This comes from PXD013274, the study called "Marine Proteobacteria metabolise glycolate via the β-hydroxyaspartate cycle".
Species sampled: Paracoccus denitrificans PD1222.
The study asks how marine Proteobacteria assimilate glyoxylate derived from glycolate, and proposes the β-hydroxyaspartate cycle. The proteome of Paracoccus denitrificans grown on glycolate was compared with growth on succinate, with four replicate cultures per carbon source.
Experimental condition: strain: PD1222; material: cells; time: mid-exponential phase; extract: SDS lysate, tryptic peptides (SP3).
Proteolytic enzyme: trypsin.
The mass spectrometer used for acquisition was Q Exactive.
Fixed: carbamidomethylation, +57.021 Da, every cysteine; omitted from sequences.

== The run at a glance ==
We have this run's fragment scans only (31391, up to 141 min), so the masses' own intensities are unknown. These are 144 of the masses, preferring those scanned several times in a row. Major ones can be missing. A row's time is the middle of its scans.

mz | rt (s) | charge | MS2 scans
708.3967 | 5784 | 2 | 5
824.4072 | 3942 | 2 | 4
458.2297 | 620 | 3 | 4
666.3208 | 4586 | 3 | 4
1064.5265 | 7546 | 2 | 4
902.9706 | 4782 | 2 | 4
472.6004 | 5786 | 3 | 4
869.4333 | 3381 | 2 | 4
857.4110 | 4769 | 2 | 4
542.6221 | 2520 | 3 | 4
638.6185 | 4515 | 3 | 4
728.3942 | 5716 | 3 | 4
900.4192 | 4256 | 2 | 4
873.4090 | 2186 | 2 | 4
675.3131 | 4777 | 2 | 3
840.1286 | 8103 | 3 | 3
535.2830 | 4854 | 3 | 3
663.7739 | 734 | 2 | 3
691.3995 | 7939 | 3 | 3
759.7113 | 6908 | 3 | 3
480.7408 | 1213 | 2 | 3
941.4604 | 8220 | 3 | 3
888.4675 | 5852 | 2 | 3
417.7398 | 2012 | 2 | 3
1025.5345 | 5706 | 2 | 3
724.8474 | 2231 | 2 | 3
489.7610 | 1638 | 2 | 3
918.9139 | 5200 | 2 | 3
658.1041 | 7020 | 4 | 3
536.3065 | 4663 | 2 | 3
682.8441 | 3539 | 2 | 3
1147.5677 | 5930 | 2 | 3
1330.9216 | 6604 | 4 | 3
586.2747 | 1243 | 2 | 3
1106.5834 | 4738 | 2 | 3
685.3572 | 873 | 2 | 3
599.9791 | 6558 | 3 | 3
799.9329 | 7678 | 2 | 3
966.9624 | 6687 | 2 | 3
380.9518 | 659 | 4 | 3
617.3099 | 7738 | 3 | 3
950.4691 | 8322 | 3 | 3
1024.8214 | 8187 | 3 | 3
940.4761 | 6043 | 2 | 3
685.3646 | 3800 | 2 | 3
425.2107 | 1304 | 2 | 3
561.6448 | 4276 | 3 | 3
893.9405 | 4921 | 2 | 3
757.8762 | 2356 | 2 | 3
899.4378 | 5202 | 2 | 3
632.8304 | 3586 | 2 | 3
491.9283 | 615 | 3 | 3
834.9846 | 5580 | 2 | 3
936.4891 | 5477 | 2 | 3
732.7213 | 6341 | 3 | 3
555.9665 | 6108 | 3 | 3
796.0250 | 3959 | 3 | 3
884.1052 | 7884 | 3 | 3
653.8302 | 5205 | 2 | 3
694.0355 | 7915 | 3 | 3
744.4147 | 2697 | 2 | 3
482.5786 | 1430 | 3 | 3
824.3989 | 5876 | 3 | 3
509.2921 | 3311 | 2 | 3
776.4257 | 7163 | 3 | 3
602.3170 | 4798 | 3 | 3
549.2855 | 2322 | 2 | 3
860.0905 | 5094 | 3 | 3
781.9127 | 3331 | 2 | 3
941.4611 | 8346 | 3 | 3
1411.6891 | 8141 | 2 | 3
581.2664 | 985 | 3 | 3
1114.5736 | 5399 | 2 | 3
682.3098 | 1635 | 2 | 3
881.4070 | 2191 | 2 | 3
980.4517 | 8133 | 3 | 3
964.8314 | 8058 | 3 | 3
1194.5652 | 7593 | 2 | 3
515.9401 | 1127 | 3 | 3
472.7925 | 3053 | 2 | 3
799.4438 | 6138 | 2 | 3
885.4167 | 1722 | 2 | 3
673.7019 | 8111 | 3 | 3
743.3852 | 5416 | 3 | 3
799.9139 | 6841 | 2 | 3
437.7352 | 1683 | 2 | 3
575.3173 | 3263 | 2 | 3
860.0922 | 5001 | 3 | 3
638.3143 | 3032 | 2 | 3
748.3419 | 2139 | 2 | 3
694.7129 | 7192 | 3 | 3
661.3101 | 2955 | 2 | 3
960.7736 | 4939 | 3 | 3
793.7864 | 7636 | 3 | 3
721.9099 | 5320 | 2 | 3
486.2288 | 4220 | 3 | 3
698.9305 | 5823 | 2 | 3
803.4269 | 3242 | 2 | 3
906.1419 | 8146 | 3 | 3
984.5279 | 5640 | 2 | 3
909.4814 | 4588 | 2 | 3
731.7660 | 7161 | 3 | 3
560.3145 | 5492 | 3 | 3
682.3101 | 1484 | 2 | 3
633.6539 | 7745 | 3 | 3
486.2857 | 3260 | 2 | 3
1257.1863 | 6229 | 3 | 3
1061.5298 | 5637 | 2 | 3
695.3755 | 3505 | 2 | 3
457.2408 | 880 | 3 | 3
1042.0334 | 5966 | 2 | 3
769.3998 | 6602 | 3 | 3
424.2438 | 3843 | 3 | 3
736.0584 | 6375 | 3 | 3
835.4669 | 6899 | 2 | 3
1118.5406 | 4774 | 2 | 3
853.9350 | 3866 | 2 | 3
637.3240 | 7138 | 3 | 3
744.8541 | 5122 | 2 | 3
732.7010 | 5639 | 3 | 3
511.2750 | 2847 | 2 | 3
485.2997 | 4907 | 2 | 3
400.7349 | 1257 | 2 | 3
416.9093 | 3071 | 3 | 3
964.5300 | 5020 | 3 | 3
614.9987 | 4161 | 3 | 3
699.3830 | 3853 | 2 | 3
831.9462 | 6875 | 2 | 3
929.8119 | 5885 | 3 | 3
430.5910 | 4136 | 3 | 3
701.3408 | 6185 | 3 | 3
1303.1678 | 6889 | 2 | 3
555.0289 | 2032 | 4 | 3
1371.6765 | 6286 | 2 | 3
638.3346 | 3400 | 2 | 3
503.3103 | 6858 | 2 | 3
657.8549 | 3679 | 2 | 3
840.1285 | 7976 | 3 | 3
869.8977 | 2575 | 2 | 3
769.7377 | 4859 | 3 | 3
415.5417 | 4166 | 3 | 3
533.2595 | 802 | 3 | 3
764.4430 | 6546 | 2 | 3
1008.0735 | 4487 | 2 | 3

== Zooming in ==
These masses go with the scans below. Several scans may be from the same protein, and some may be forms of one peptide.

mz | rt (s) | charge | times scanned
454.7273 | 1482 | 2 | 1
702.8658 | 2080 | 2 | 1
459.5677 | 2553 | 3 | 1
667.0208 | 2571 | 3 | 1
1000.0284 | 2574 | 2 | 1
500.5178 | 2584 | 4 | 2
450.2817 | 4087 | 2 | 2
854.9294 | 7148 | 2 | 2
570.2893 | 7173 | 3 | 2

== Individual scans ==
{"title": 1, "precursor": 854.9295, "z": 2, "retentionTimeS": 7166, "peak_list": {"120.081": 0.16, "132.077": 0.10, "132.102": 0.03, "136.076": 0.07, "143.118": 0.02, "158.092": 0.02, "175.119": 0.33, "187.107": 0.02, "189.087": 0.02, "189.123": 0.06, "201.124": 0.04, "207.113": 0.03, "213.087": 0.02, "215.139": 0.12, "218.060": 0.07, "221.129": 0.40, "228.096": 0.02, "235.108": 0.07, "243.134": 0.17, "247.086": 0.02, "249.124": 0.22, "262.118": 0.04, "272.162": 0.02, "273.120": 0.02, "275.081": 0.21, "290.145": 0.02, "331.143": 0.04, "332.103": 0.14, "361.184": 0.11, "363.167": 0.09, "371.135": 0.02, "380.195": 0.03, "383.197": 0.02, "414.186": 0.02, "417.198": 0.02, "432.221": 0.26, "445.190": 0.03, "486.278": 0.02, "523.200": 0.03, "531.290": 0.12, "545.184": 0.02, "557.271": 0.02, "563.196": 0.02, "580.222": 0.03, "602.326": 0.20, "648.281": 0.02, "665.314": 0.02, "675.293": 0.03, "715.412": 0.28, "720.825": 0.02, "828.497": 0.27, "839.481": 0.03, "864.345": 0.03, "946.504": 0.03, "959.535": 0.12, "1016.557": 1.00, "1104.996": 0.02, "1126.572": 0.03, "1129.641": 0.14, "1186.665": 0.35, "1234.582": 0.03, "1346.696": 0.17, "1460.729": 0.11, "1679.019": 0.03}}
Labelled peaks: 175.12 is y1, 290.15 is y2, 361.18 is y3, 432.22 is y4, 531.29 is y5, 602.33 is y6, 715.41 is y7, 828.50 is y8, 959.54 is y9, 1016.56 is y10, 1129.64 is y11, 1186.67 is y12, 1346.70 is y13, 1460.73 is y14, 249.12 is b2, 363.17 is b3, 523.20 is b4, 580.22 is b5, 158.09 is y1-NH3, 273.12 is y2-NH3, 563.20 is b5-NH3, 675.29 is b6-H2O, 864.35 is b8-NH3, 221.13 is a2, 218.06 is CG internal, 247.09 is NC-CO internal, 262.12 is FN internal, 275.08 is NC internal, 331.14 is CGI internal, 332.10 is NCG internal, 445.19 is NCGI internal, 120.08 is immonium F
Leading candidate: TFNCGIGMILAVAADR, 0.99
Source protein: Phosphoribosylformylglycinamidine cyclo-ligase (purM, A1B8Z8)

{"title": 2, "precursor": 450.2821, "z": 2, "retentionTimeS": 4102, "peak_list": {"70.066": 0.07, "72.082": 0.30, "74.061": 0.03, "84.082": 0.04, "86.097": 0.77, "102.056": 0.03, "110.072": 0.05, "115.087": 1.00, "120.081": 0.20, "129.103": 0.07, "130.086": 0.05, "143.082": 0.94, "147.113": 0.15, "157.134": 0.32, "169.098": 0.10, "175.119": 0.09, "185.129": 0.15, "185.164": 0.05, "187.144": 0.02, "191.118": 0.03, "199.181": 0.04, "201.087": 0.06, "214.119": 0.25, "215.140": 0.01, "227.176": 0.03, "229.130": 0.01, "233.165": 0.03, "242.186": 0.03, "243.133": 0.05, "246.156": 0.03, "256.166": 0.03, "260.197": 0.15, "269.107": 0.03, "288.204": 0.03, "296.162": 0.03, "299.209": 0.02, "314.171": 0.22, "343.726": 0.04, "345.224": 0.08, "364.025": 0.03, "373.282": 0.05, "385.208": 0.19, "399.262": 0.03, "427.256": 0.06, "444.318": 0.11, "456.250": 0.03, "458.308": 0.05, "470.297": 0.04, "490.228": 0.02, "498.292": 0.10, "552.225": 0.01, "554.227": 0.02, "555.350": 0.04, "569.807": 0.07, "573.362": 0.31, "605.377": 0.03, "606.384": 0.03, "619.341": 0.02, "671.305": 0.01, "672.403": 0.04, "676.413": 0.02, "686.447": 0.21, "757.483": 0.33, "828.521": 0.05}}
Labelled peaks: 147.11 is y1, 260.20 is y2, 373.28 is y3, 444.32 is y4, 573.36 is y5, 686.45 is y6, 343.73 is y6^2, 757.48 is y7, 828.52 is y8, 143.08 is b2, 214.12 is b3, 456.25 is b5, 129.10 is y1-H2O, 130.09 is y1-NH3, 242.19 is y2-H2O, 555.35 is y5-H2O, 115.09 is a2, 157.13 is AI-CO internal, 185.13 is AI internal, 199.18 is LL-CO internal, 201.09 is EA internal, 215.14 is IE-CO internal, 227.18 is LL internal, 243.13 is IE internal, 256.17 is AAI internal, 296.16 is AIE-H2O internal, 314.17 is AIE internal, 385.21 is AAIE internal, 427.26 is IEAL internal, 84.08 is immonium K-NH3, 86.10 is immonium L/I, 102.06 is immonium E
Leading candidate: AAAIEALLK, 0.99
Source protein: Phosphoribosylformylglycinamidine cyclo-ligase (purM, A1B8Z8)
Looks chimeric with: HMAETVAFLVAR (3+), giving 175.12 is y1, 246.16 is y2, 269.11 is b2, 345.22 is y3, 458.31 is y4, 605.38 is y5, 676.41 is y6

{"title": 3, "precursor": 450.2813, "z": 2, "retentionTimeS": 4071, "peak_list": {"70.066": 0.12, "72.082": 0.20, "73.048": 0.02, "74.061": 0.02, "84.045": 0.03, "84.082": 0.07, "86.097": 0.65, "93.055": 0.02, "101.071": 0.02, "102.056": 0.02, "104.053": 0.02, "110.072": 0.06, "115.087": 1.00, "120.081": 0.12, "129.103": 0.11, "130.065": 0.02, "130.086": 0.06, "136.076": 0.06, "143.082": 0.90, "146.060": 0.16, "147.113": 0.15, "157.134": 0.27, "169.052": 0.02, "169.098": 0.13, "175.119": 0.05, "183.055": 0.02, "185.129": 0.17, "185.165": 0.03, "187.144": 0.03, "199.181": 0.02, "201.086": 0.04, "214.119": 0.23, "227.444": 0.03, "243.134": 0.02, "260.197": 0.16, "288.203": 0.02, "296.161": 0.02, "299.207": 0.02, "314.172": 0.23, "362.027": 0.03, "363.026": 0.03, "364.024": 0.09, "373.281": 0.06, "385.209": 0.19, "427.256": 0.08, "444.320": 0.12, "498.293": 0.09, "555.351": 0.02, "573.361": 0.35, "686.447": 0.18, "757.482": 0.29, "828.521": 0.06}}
The same precursor as scan 2. Recurring here: that scan's y1, y2, y3, y4, y5, y6, y7 and y8.
Labelled peaks: 147.11 is y1, 260.20 is y2, 373.28 is y3, 444.32 is y4, 573.36 is y5, 686.45 is y6, 757.48 is y7, 828.52 is y8, 143.08 is b2, 214.12 is b3, 129.10 is y1-H2O, 130.09 is y1-NH3, 555.35 is y5-H2O, 115.09 is a2, 157.13 is AI-CO internal, 185.13 is AI internal, 201.09 is EA internal, 243.13 is IE internal, 296.16 is AIE-H2O internal, 314.17 is AIE internal, 385.21 is AAIE internal, 427.26 is IEAL internal, 84.05 is immonium E-H2O, 84.08 is immonium K-NH3, 86.10 is immonium L/I, 102.06 is immonium E
Leading candidate: AAAIEALLK, 0.99
Source protein: Phosphoribosylformylglycinamidine cyclo-ligase (purM, A1B8Z8)

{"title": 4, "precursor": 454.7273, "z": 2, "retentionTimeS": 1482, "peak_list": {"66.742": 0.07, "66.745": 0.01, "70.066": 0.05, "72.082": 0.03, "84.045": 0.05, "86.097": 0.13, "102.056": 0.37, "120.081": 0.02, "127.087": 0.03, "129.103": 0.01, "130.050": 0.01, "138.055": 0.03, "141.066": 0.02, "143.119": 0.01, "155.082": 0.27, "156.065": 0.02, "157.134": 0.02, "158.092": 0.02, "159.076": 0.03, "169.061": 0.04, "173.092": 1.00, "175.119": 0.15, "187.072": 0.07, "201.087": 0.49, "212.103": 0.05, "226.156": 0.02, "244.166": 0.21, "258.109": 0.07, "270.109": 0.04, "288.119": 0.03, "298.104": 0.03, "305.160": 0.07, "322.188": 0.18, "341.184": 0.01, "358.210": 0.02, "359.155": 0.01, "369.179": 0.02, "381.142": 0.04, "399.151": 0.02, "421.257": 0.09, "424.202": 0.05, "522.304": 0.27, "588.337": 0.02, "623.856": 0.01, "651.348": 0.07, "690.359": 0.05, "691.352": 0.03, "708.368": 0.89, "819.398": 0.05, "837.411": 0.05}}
Labelled peaks: 175.12 is y1, 322.19 is y2, 421.26 is y3, 522.30 is y4, 651.35 is y5, 708.37 is y6, 837.41 is y7, 201.09 is b2, 258.11 is b3, 158.09 is y1-NH3, 305.16 is y2-NH3, 690.36 is y6-H2O, 819.40 is y7-H2O, 173.09 is a2, 159.08 is EG-CO internal, 169.06 is EG-H2O internal, 187.07 is EG internal, 270.11 is GET-H2O internal, 288.12 is GET internal, 72.08 is immonium V, 84.05 is immonium E-H2O, 102.06 is immonium E, 120.08 is immonium F
Leading candidate: AEGETVFR, 0.99
Source protein: Phosphoribosylformylglycinamidine cyclo-ligase (purM, A1B8Z8)

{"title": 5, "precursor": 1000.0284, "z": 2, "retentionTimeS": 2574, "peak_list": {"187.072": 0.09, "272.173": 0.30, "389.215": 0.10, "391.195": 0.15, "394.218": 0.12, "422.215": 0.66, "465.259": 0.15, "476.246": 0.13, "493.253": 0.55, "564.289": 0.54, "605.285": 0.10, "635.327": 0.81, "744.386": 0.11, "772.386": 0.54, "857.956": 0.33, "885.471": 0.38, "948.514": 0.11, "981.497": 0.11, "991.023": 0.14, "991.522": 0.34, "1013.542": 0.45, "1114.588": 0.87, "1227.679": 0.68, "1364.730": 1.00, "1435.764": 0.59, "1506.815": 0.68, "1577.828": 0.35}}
Labelled peaks: 272.17 is y2, 1013.54 is y10, 1114.59 is y11, 1227.68 is y12, 1364.73 is y13, 1435.76 is y14, 1506.82 is y15, 857.96 is y17^2, 422.22 is b5, 493.25 is b6, 564.29 is b7, 635.33 is b8, 772.39 is b9, 885.47 is b10, 394.22 is a5, 465.26 is a6, 991.02 is precursor-H2O^2, 991.52 is precursor-NH3^2
Leading candidate: AGGVHAAAHITGGGITENLPR, 0.90
Source protein: Phosphoribosylformylglycinamidine cyclo-ligase (purM, A1B8Z8)

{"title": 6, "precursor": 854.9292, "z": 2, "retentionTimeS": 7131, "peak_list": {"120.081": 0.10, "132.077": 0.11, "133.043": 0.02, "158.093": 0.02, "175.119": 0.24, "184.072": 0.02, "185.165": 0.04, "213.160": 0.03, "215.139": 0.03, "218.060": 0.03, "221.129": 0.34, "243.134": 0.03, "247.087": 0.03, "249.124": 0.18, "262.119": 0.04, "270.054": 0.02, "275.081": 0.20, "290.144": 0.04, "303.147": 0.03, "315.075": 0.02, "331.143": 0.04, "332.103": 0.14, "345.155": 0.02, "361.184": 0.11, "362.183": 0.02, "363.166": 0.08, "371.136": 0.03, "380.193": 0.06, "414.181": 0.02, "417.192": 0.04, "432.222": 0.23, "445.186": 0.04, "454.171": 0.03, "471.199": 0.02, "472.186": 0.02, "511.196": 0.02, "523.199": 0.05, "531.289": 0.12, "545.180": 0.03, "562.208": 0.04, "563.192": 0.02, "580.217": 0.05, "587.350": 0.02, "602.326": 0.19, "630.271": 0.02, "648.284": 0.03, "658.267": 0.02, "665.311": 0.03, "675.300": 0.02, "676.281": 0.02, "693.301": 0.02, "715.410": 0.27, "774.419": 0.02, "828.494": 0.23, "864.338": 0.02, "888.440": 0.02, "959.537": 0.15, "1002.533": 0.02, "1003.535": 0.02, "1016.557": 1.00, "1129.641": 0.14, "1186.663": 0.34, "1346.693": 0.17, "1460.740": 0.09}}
The same precursor as scan 1. The peaks in common include that scan's y7, y8, y9, y10, y11, y12, y13 and y14.
Labelled peaks: 175.12 is y1, 290.14 is y2, 361.18 is y3, 432.22 is y4, 531.29 is y5, 602.33 is y6, 715.41 is y7, 828.49 is y8, 959.54 is y9, 1016.56 is y10, 1129.64 is y11, 1186.66 is y12, 1346.69 is y13, 1460.74 is y14, 249.12 is b2, 363.17 is b3, 523.20 is b4, 580.22 is b5, 693.30 is b6, 158.09 is y1-NH3, 345.16 is b3-H2O, 562.21 is b5-H2O, 563.19 is b5-NH3, 676.28 is b6-NH3, 864.34 is b8-NH3, 221.13 is a2, 665.31 is a6, 218.06 is CG internal, 247.09 is NC-CO internal, 262.12 is FN internal, 275.08 is NC internal, 331.14 is CGI internal, 332.10 is NCG internal, 445.19 is NCGI internal, 120.08 is immonium F, 133.04 is immonium C(cam)
Leading candidate: TFNCGIGMILAVAADR, 0.99
Source protein: Phosphoribosylformylglycinamidine cyclo-ligase (purM, A1B8Z8)

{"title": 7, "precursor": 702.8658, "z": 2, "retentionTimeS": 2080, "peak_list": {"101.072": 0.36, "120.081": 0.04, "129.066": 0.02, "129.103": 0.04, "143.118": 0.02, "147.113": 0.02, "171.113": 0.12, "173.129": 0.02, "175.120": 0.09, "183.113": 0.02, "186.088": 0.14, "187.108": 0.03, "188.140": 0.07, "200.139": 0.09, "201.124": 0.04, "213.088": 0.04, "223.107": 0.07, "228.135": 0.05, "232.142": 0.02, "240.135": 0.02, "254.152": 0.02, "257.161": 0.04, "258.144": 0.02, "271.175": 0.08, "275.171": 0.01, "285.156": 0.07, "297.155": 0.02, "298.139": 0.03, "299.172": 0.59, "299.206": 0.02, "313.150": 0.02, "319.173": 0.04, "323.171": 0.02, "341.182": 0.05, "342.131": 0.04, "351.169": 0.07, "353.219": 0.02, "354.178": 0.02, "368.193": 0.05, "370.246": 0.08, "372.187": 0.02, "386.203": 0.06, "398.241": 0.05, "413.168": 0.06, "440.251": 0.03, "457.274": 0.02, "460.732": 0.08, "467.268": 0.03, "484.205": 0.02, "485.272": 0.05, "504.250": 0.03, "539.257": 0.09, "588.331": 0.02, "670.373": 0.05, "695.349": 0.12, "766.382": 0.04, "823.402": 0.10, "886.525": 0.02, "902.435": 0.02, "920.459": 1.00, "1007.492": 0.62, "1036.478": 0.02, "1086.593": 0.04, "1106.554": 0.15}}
Labelled peaks: 175.12 is y1, 232.14 is y2, 319.17 is y3, 539.26 is y5, 695.35 is y7, 766.38 is y8, 823.40 is y9, 920.46 is y10, 460.73 is y10^2, 1007.49 is y11, 504.25 is y11^2, 1106.55 is y12, 171.11 is b2, 299.17 is b3, 398.24 is b4, 485.27 is b5, 467.27 is b5-H2O, 143.12 is a2, 271.18 is a3, 370.25 is a4, 457.27 is a5, 129.07 is GA internal, 186.09 is GQ internal, 187.11 is VS internal, 200.14 is QV-CO internal, 228.14 is QV internal, 285.16 is GQV internal, 313.15 is SPGA internal, 341.18 is VSPG internal, 372.19 is GQVS internal, 101.07 is immonium Q
Leading candidate: LGQVSPGAGVGYSGR, 0.99
Source protein: Phosphoribosylformylglycinamidine cyclo-ligase (purM, A1B8Z8)

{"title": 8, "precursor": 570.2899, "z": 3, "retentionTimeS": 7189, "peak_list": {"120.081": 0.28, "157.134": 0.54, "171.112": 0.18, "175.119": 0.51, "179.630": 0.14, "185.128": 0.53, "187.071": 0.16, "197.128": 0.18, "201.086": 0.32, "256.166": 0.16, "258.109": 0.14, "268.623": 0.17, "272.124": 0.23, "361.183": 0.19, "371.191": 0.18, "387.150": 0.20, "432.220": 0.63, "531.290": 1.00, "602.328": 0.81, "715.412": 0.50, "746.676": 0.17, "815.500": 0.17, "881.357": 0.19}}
The same neutral mass as scan 1, in a different charge state and at about the same time. Shared peaks include that scan's y1, y3, y4, y5, y6 and y7.
Labelled peaks: 175.12 is y1, 361.18 is y3, 432.22 is y4, 531.29 is y5, 602.33 is y6, 715.41 is y7, 157.13 is LA-CO internal, 171.11 is GI internal, 185.13 is LA internal, 187.07 is AD internal, 258.11 is AAD internal, 120.08 is immonium F
Leading candidate: TFNCGIGMILAVAADR, 0.90
Source protein: Phosphoribosylformylglycinamidine cyclo-ligase (purM, A1B8Z8)

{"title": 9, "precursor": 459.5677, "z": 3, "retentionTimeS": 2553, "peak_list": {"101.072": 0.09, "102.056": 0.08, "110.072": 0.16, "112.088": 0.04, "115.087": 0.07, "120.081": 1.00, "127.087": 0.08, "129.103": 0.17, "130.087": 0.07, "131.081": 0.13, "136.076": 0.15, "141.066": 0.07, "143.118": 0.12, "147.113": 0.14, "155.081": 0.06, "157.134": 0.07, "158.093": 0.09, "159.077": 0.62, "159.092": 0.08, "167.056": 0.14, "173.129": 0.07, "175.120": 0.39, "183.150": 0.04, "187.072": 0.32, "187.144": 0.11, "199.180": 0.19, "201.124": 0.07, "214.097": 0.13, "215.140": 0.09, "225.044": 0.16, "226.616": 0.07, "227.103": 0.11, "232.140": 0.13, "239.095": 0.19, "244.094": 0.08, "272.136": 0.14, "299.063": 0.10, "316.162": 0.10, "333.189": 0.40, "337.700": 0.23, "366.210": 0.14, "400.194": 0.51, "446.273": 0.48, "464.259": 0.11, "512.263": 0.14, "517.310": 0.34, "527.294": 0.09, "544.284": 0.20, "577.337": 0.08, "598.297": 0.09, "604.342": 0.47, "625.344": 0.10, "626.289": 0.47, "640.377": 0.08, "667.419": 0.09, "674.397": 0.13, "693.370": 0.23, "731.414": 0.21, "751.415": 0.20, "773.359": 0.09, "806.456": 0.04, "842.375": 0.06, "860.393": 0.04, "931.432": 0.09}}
Labelled peaks: 175.12 is y1, 232.14 is y2, 333.19 is y3, 446.27 is y4, 517.31 is y5, 604.34 is y6, 751.42 is y7, 272.14 is b2, 400.19 is b3, 626.29 is b5, 773.36 is b6, 860.39 is b7, 931.43 is b8, 158.09 is y1-NH3, 316.16 is y3-NH3, 544.28 is y10-H2O^2, 842.38 is b7-H2O, 598.30 is a5, 131.08 is SA-CO internal, 141.07 is SA-H2O internal, 159.08 is SA internal, 187.14 is LT-CO internal, 215.14 is LT internal, 227.10 is PE internal, 101.07 is immonium Q, 102.06 is immonium E, 112.09 is immonium R-NH3, 120.08 is immonium F
Leading candidate: DRQPEFSALTGR, 0.99
Source protein: Inner membrane protein (Pden_0552, A1AZH0)
Looks chimeric with: DAGPLM[Oxidation]GLK (2+), giving 147.11 is y1, 187.07 is b2, 244.09 is b3, 577.34 is y5, 674.40 is y6, 731.41 is y7

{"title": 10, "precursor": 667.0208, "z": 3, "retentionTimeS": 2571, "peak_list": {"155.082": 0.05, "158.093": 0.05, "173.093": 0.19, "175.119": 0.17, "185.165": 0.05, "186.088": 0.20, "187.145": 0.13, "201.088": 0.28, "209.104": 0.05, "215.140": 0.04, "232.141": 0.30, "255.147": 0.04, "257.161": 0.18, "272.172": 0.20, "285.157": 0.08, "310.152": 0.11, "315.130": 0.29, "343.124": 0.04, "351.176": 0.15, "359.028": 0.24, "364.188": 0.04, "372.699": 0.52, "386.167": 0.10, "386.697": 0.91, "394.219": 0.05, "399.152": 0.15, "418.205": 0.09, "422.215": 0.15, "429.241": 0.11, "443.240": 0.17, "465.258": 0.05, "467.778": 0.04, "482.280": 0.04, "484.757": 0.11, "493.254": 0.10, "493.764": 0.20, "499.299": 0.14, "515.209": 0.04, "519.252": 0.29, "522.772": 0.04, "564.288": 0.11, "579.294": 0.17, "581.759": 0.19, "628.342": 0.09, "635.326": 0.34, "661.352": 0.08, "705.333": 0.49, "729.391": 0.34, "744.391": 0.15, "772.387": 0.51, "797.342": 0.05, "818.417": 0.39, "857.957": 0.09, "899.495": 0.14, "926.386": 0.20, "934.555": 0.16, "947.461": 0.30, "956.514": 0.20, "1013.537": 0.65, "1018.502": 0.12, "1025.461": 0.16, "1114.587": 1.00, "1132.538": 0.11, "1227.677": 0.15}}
The same neutral mass as scan 5, at another charge and at about the same time. Recurring here: that scan's b7, b8, b9, y2, y10, y11, y12 and y17^2.
Labelled peaks: 175.12 is y1, 272.17 is y2, 499.30 is y4, 628.34 is y5, 729.39 is y6, 899.50 is y8, 956.51 is y9, 1013.54 is y10, 1114.59 is y11, 1227.68 is y12, 857.96 is y17^2, 186.09 is b3, 285.16 is b4, 422.22 is b5, 493.25 is b6, 564.29 is b7, 635.33 is b8, 772.39 is b9, 386.70 is b9^2, 443.24 is b10^2, 493.76 is b11^2, 579.29 is b14^2, 255.15 is y2-NH3, 484.76 is b11-H2O^2, 158.09 is a3, 257.16 is a4, 394.22 is a5, 465.26 is a6, 744.39 is a9, 661.35 is precursor-NH3^3, 187.15 is IT-CO internal, 209.10 is HA internal, 215.14 is IT internal, 351.18 is GGVH internal
Leading candidate: AGGVHAAAHITGGGITENLPR, 0.99
Source protein: Phosphoribosylformylglycinamidine cyclo-ligase (purM, A1B8Z8)

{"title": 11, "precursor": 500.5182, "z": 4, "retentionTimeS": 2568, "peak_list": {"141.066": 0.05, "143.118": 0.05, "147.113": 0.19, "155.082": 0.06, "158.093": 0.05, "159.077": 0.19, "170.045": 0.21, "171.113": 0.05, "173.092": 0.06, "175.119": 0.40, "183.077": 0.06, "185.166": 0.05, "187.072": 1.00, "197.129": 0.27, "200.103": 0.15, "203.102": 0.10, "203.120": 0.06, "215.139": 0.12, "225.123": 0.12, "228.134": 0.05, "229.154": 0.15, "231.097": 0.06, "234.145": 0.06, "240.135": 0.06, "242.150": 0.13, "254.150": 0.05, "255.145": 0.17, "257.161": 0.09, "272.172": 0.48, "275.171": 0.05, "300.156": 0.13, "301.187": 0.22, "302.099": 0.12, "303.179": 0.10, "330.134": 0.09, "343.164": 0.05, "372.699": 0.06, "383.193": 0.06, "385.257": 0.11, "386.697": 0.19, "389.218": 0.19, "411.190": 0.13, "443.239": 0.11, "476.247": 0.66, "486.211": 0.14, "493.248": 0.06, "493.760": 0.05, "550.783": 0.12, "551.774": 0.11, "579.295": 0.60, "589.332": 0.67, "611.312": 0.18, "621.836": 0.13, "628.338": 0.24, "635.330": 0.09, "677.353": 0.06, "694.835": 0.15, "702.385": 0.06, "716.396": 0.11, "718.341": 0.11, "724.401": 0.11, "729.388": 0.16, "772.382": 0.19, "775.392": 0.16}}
Same neutral mass as scan 5, in a different charge state and at about the same time. Recurring here: scan 5's b6, b8, b9 and y2.
Labelled peaks: 175.12 is y1, 272.17 is y2, 385.26 is y3, 628.34 is y5, 729.39 is y6, 493.25 is b6, 635.33 is b8, 772.38 is b9, 386.70 is b9^2, 443.24 is b10^2, 493.76 is b11^2, 550.78 is b13^2, 579.30 is b14^2, 255.15 is y2-NH3, 611.31 is y5-NH3, 677.35 is b16-H2O^2, 158.09 is a3, 228.13 is GGI internal
Leading candidate: AGGVHAAAHITGGGITENLPR, 0.99
Source protein: Phosphoribosylformylglycinamidine cyclo-ligase (purM, A1B8Z8)

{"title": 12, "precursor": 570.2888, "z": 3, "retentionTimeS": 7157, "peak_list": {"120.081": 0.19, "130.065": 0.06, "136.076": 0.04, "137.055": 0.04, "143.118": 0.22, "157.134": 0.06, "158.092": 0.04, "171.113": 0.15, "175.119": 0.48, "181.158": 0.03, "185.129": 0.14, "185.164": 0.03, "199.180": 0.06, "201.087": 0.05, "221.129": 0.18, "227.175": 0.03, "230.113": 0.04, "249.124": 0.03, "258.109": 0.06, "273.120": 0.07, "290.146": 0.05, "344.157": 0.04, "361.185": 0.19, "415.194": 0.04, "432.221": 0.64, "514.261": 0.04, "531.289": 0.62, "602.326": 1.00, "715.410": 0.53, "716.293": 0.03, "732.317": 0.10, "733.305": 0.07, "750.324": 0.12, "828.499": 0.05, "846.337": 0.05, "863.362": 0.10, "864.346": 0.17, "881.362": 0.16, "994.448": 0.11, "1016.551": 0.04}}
Same neutral mass as scan 1, at another charge and at about the same time. Recurring here: scan 1's y2, y3, y4, y5, y6, y7, y8 and y10.
Labelled peaks: 175.12 is y1, 290.15 is y2, 361.19 is y3, 432.22 is y4, 531.29 is y5, 602.33 is y6, 715.41 is y7, 828.50 is y8, 1016.55 is y10, 249.12 is b2, 750.32 is b7, 881.36 is b8, 994.45 is b9, 158.09 is y1-NH3, 273.12 is y2-NH3, 344.16 is y3-NH3, 415.19 is y4-NH3, 514.26 is y5-NH3, 732.32 is b7-H2O, 733.31 is b7-NH3, 863.36 is b8-H2O, 864.35 is b8-NH3, 221.13 is a2, 143.12 is GI-CO internal, 157.13 is LA-CO internal, 171.11 is GI internal, 185.13 is LA internal, 199.18 is IL-CO internal, 227.18 is IL internal, 258.11 is AAD internal, 120.08 is immonium F
Leading candidate: TFNCGIGMILAVAADR, 0.99
Source protein: Phosphoribosylformylglycinamidine cyclo-ligase (purM, A1B8Z8)

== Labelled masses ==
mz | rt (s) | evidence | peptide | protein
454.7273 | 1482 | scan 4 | AEGETVFR | purM
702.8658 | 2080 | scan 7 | LGQVSPGAGVGYSGR | purM
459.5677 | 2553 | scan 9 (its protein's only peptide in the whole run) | DRQPEFSALTGR | Inner membrane protein (A1AZH0) (rests on one peptide)
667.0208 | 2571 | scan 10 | AGGVHAAAHITGGGITENLPR | purM
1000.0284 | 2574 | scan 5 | AGGVHAAAHITGGGITENLPR | purM
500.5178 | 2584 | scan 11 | AGGVHAAAHITGGGITENLPR | purM
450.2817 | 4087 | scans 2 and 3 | AAAIEALLK | purM
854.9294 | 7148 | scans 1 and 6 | TFNCGIGMILAVAADR | purM
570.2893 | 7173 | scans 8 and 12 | TFNCGIGMILAVAADR | purM

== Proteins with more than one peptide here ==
- Scans 1, 2, 3, 4, 5, 6, 7, 8, 10, 11 and 12: 5 peptides of Phosphoribosylformylglycinamidine cyclo-ligase (purM, A1B8Z8). These scans cover residues 241-261 and 299-346 of its 348 residues.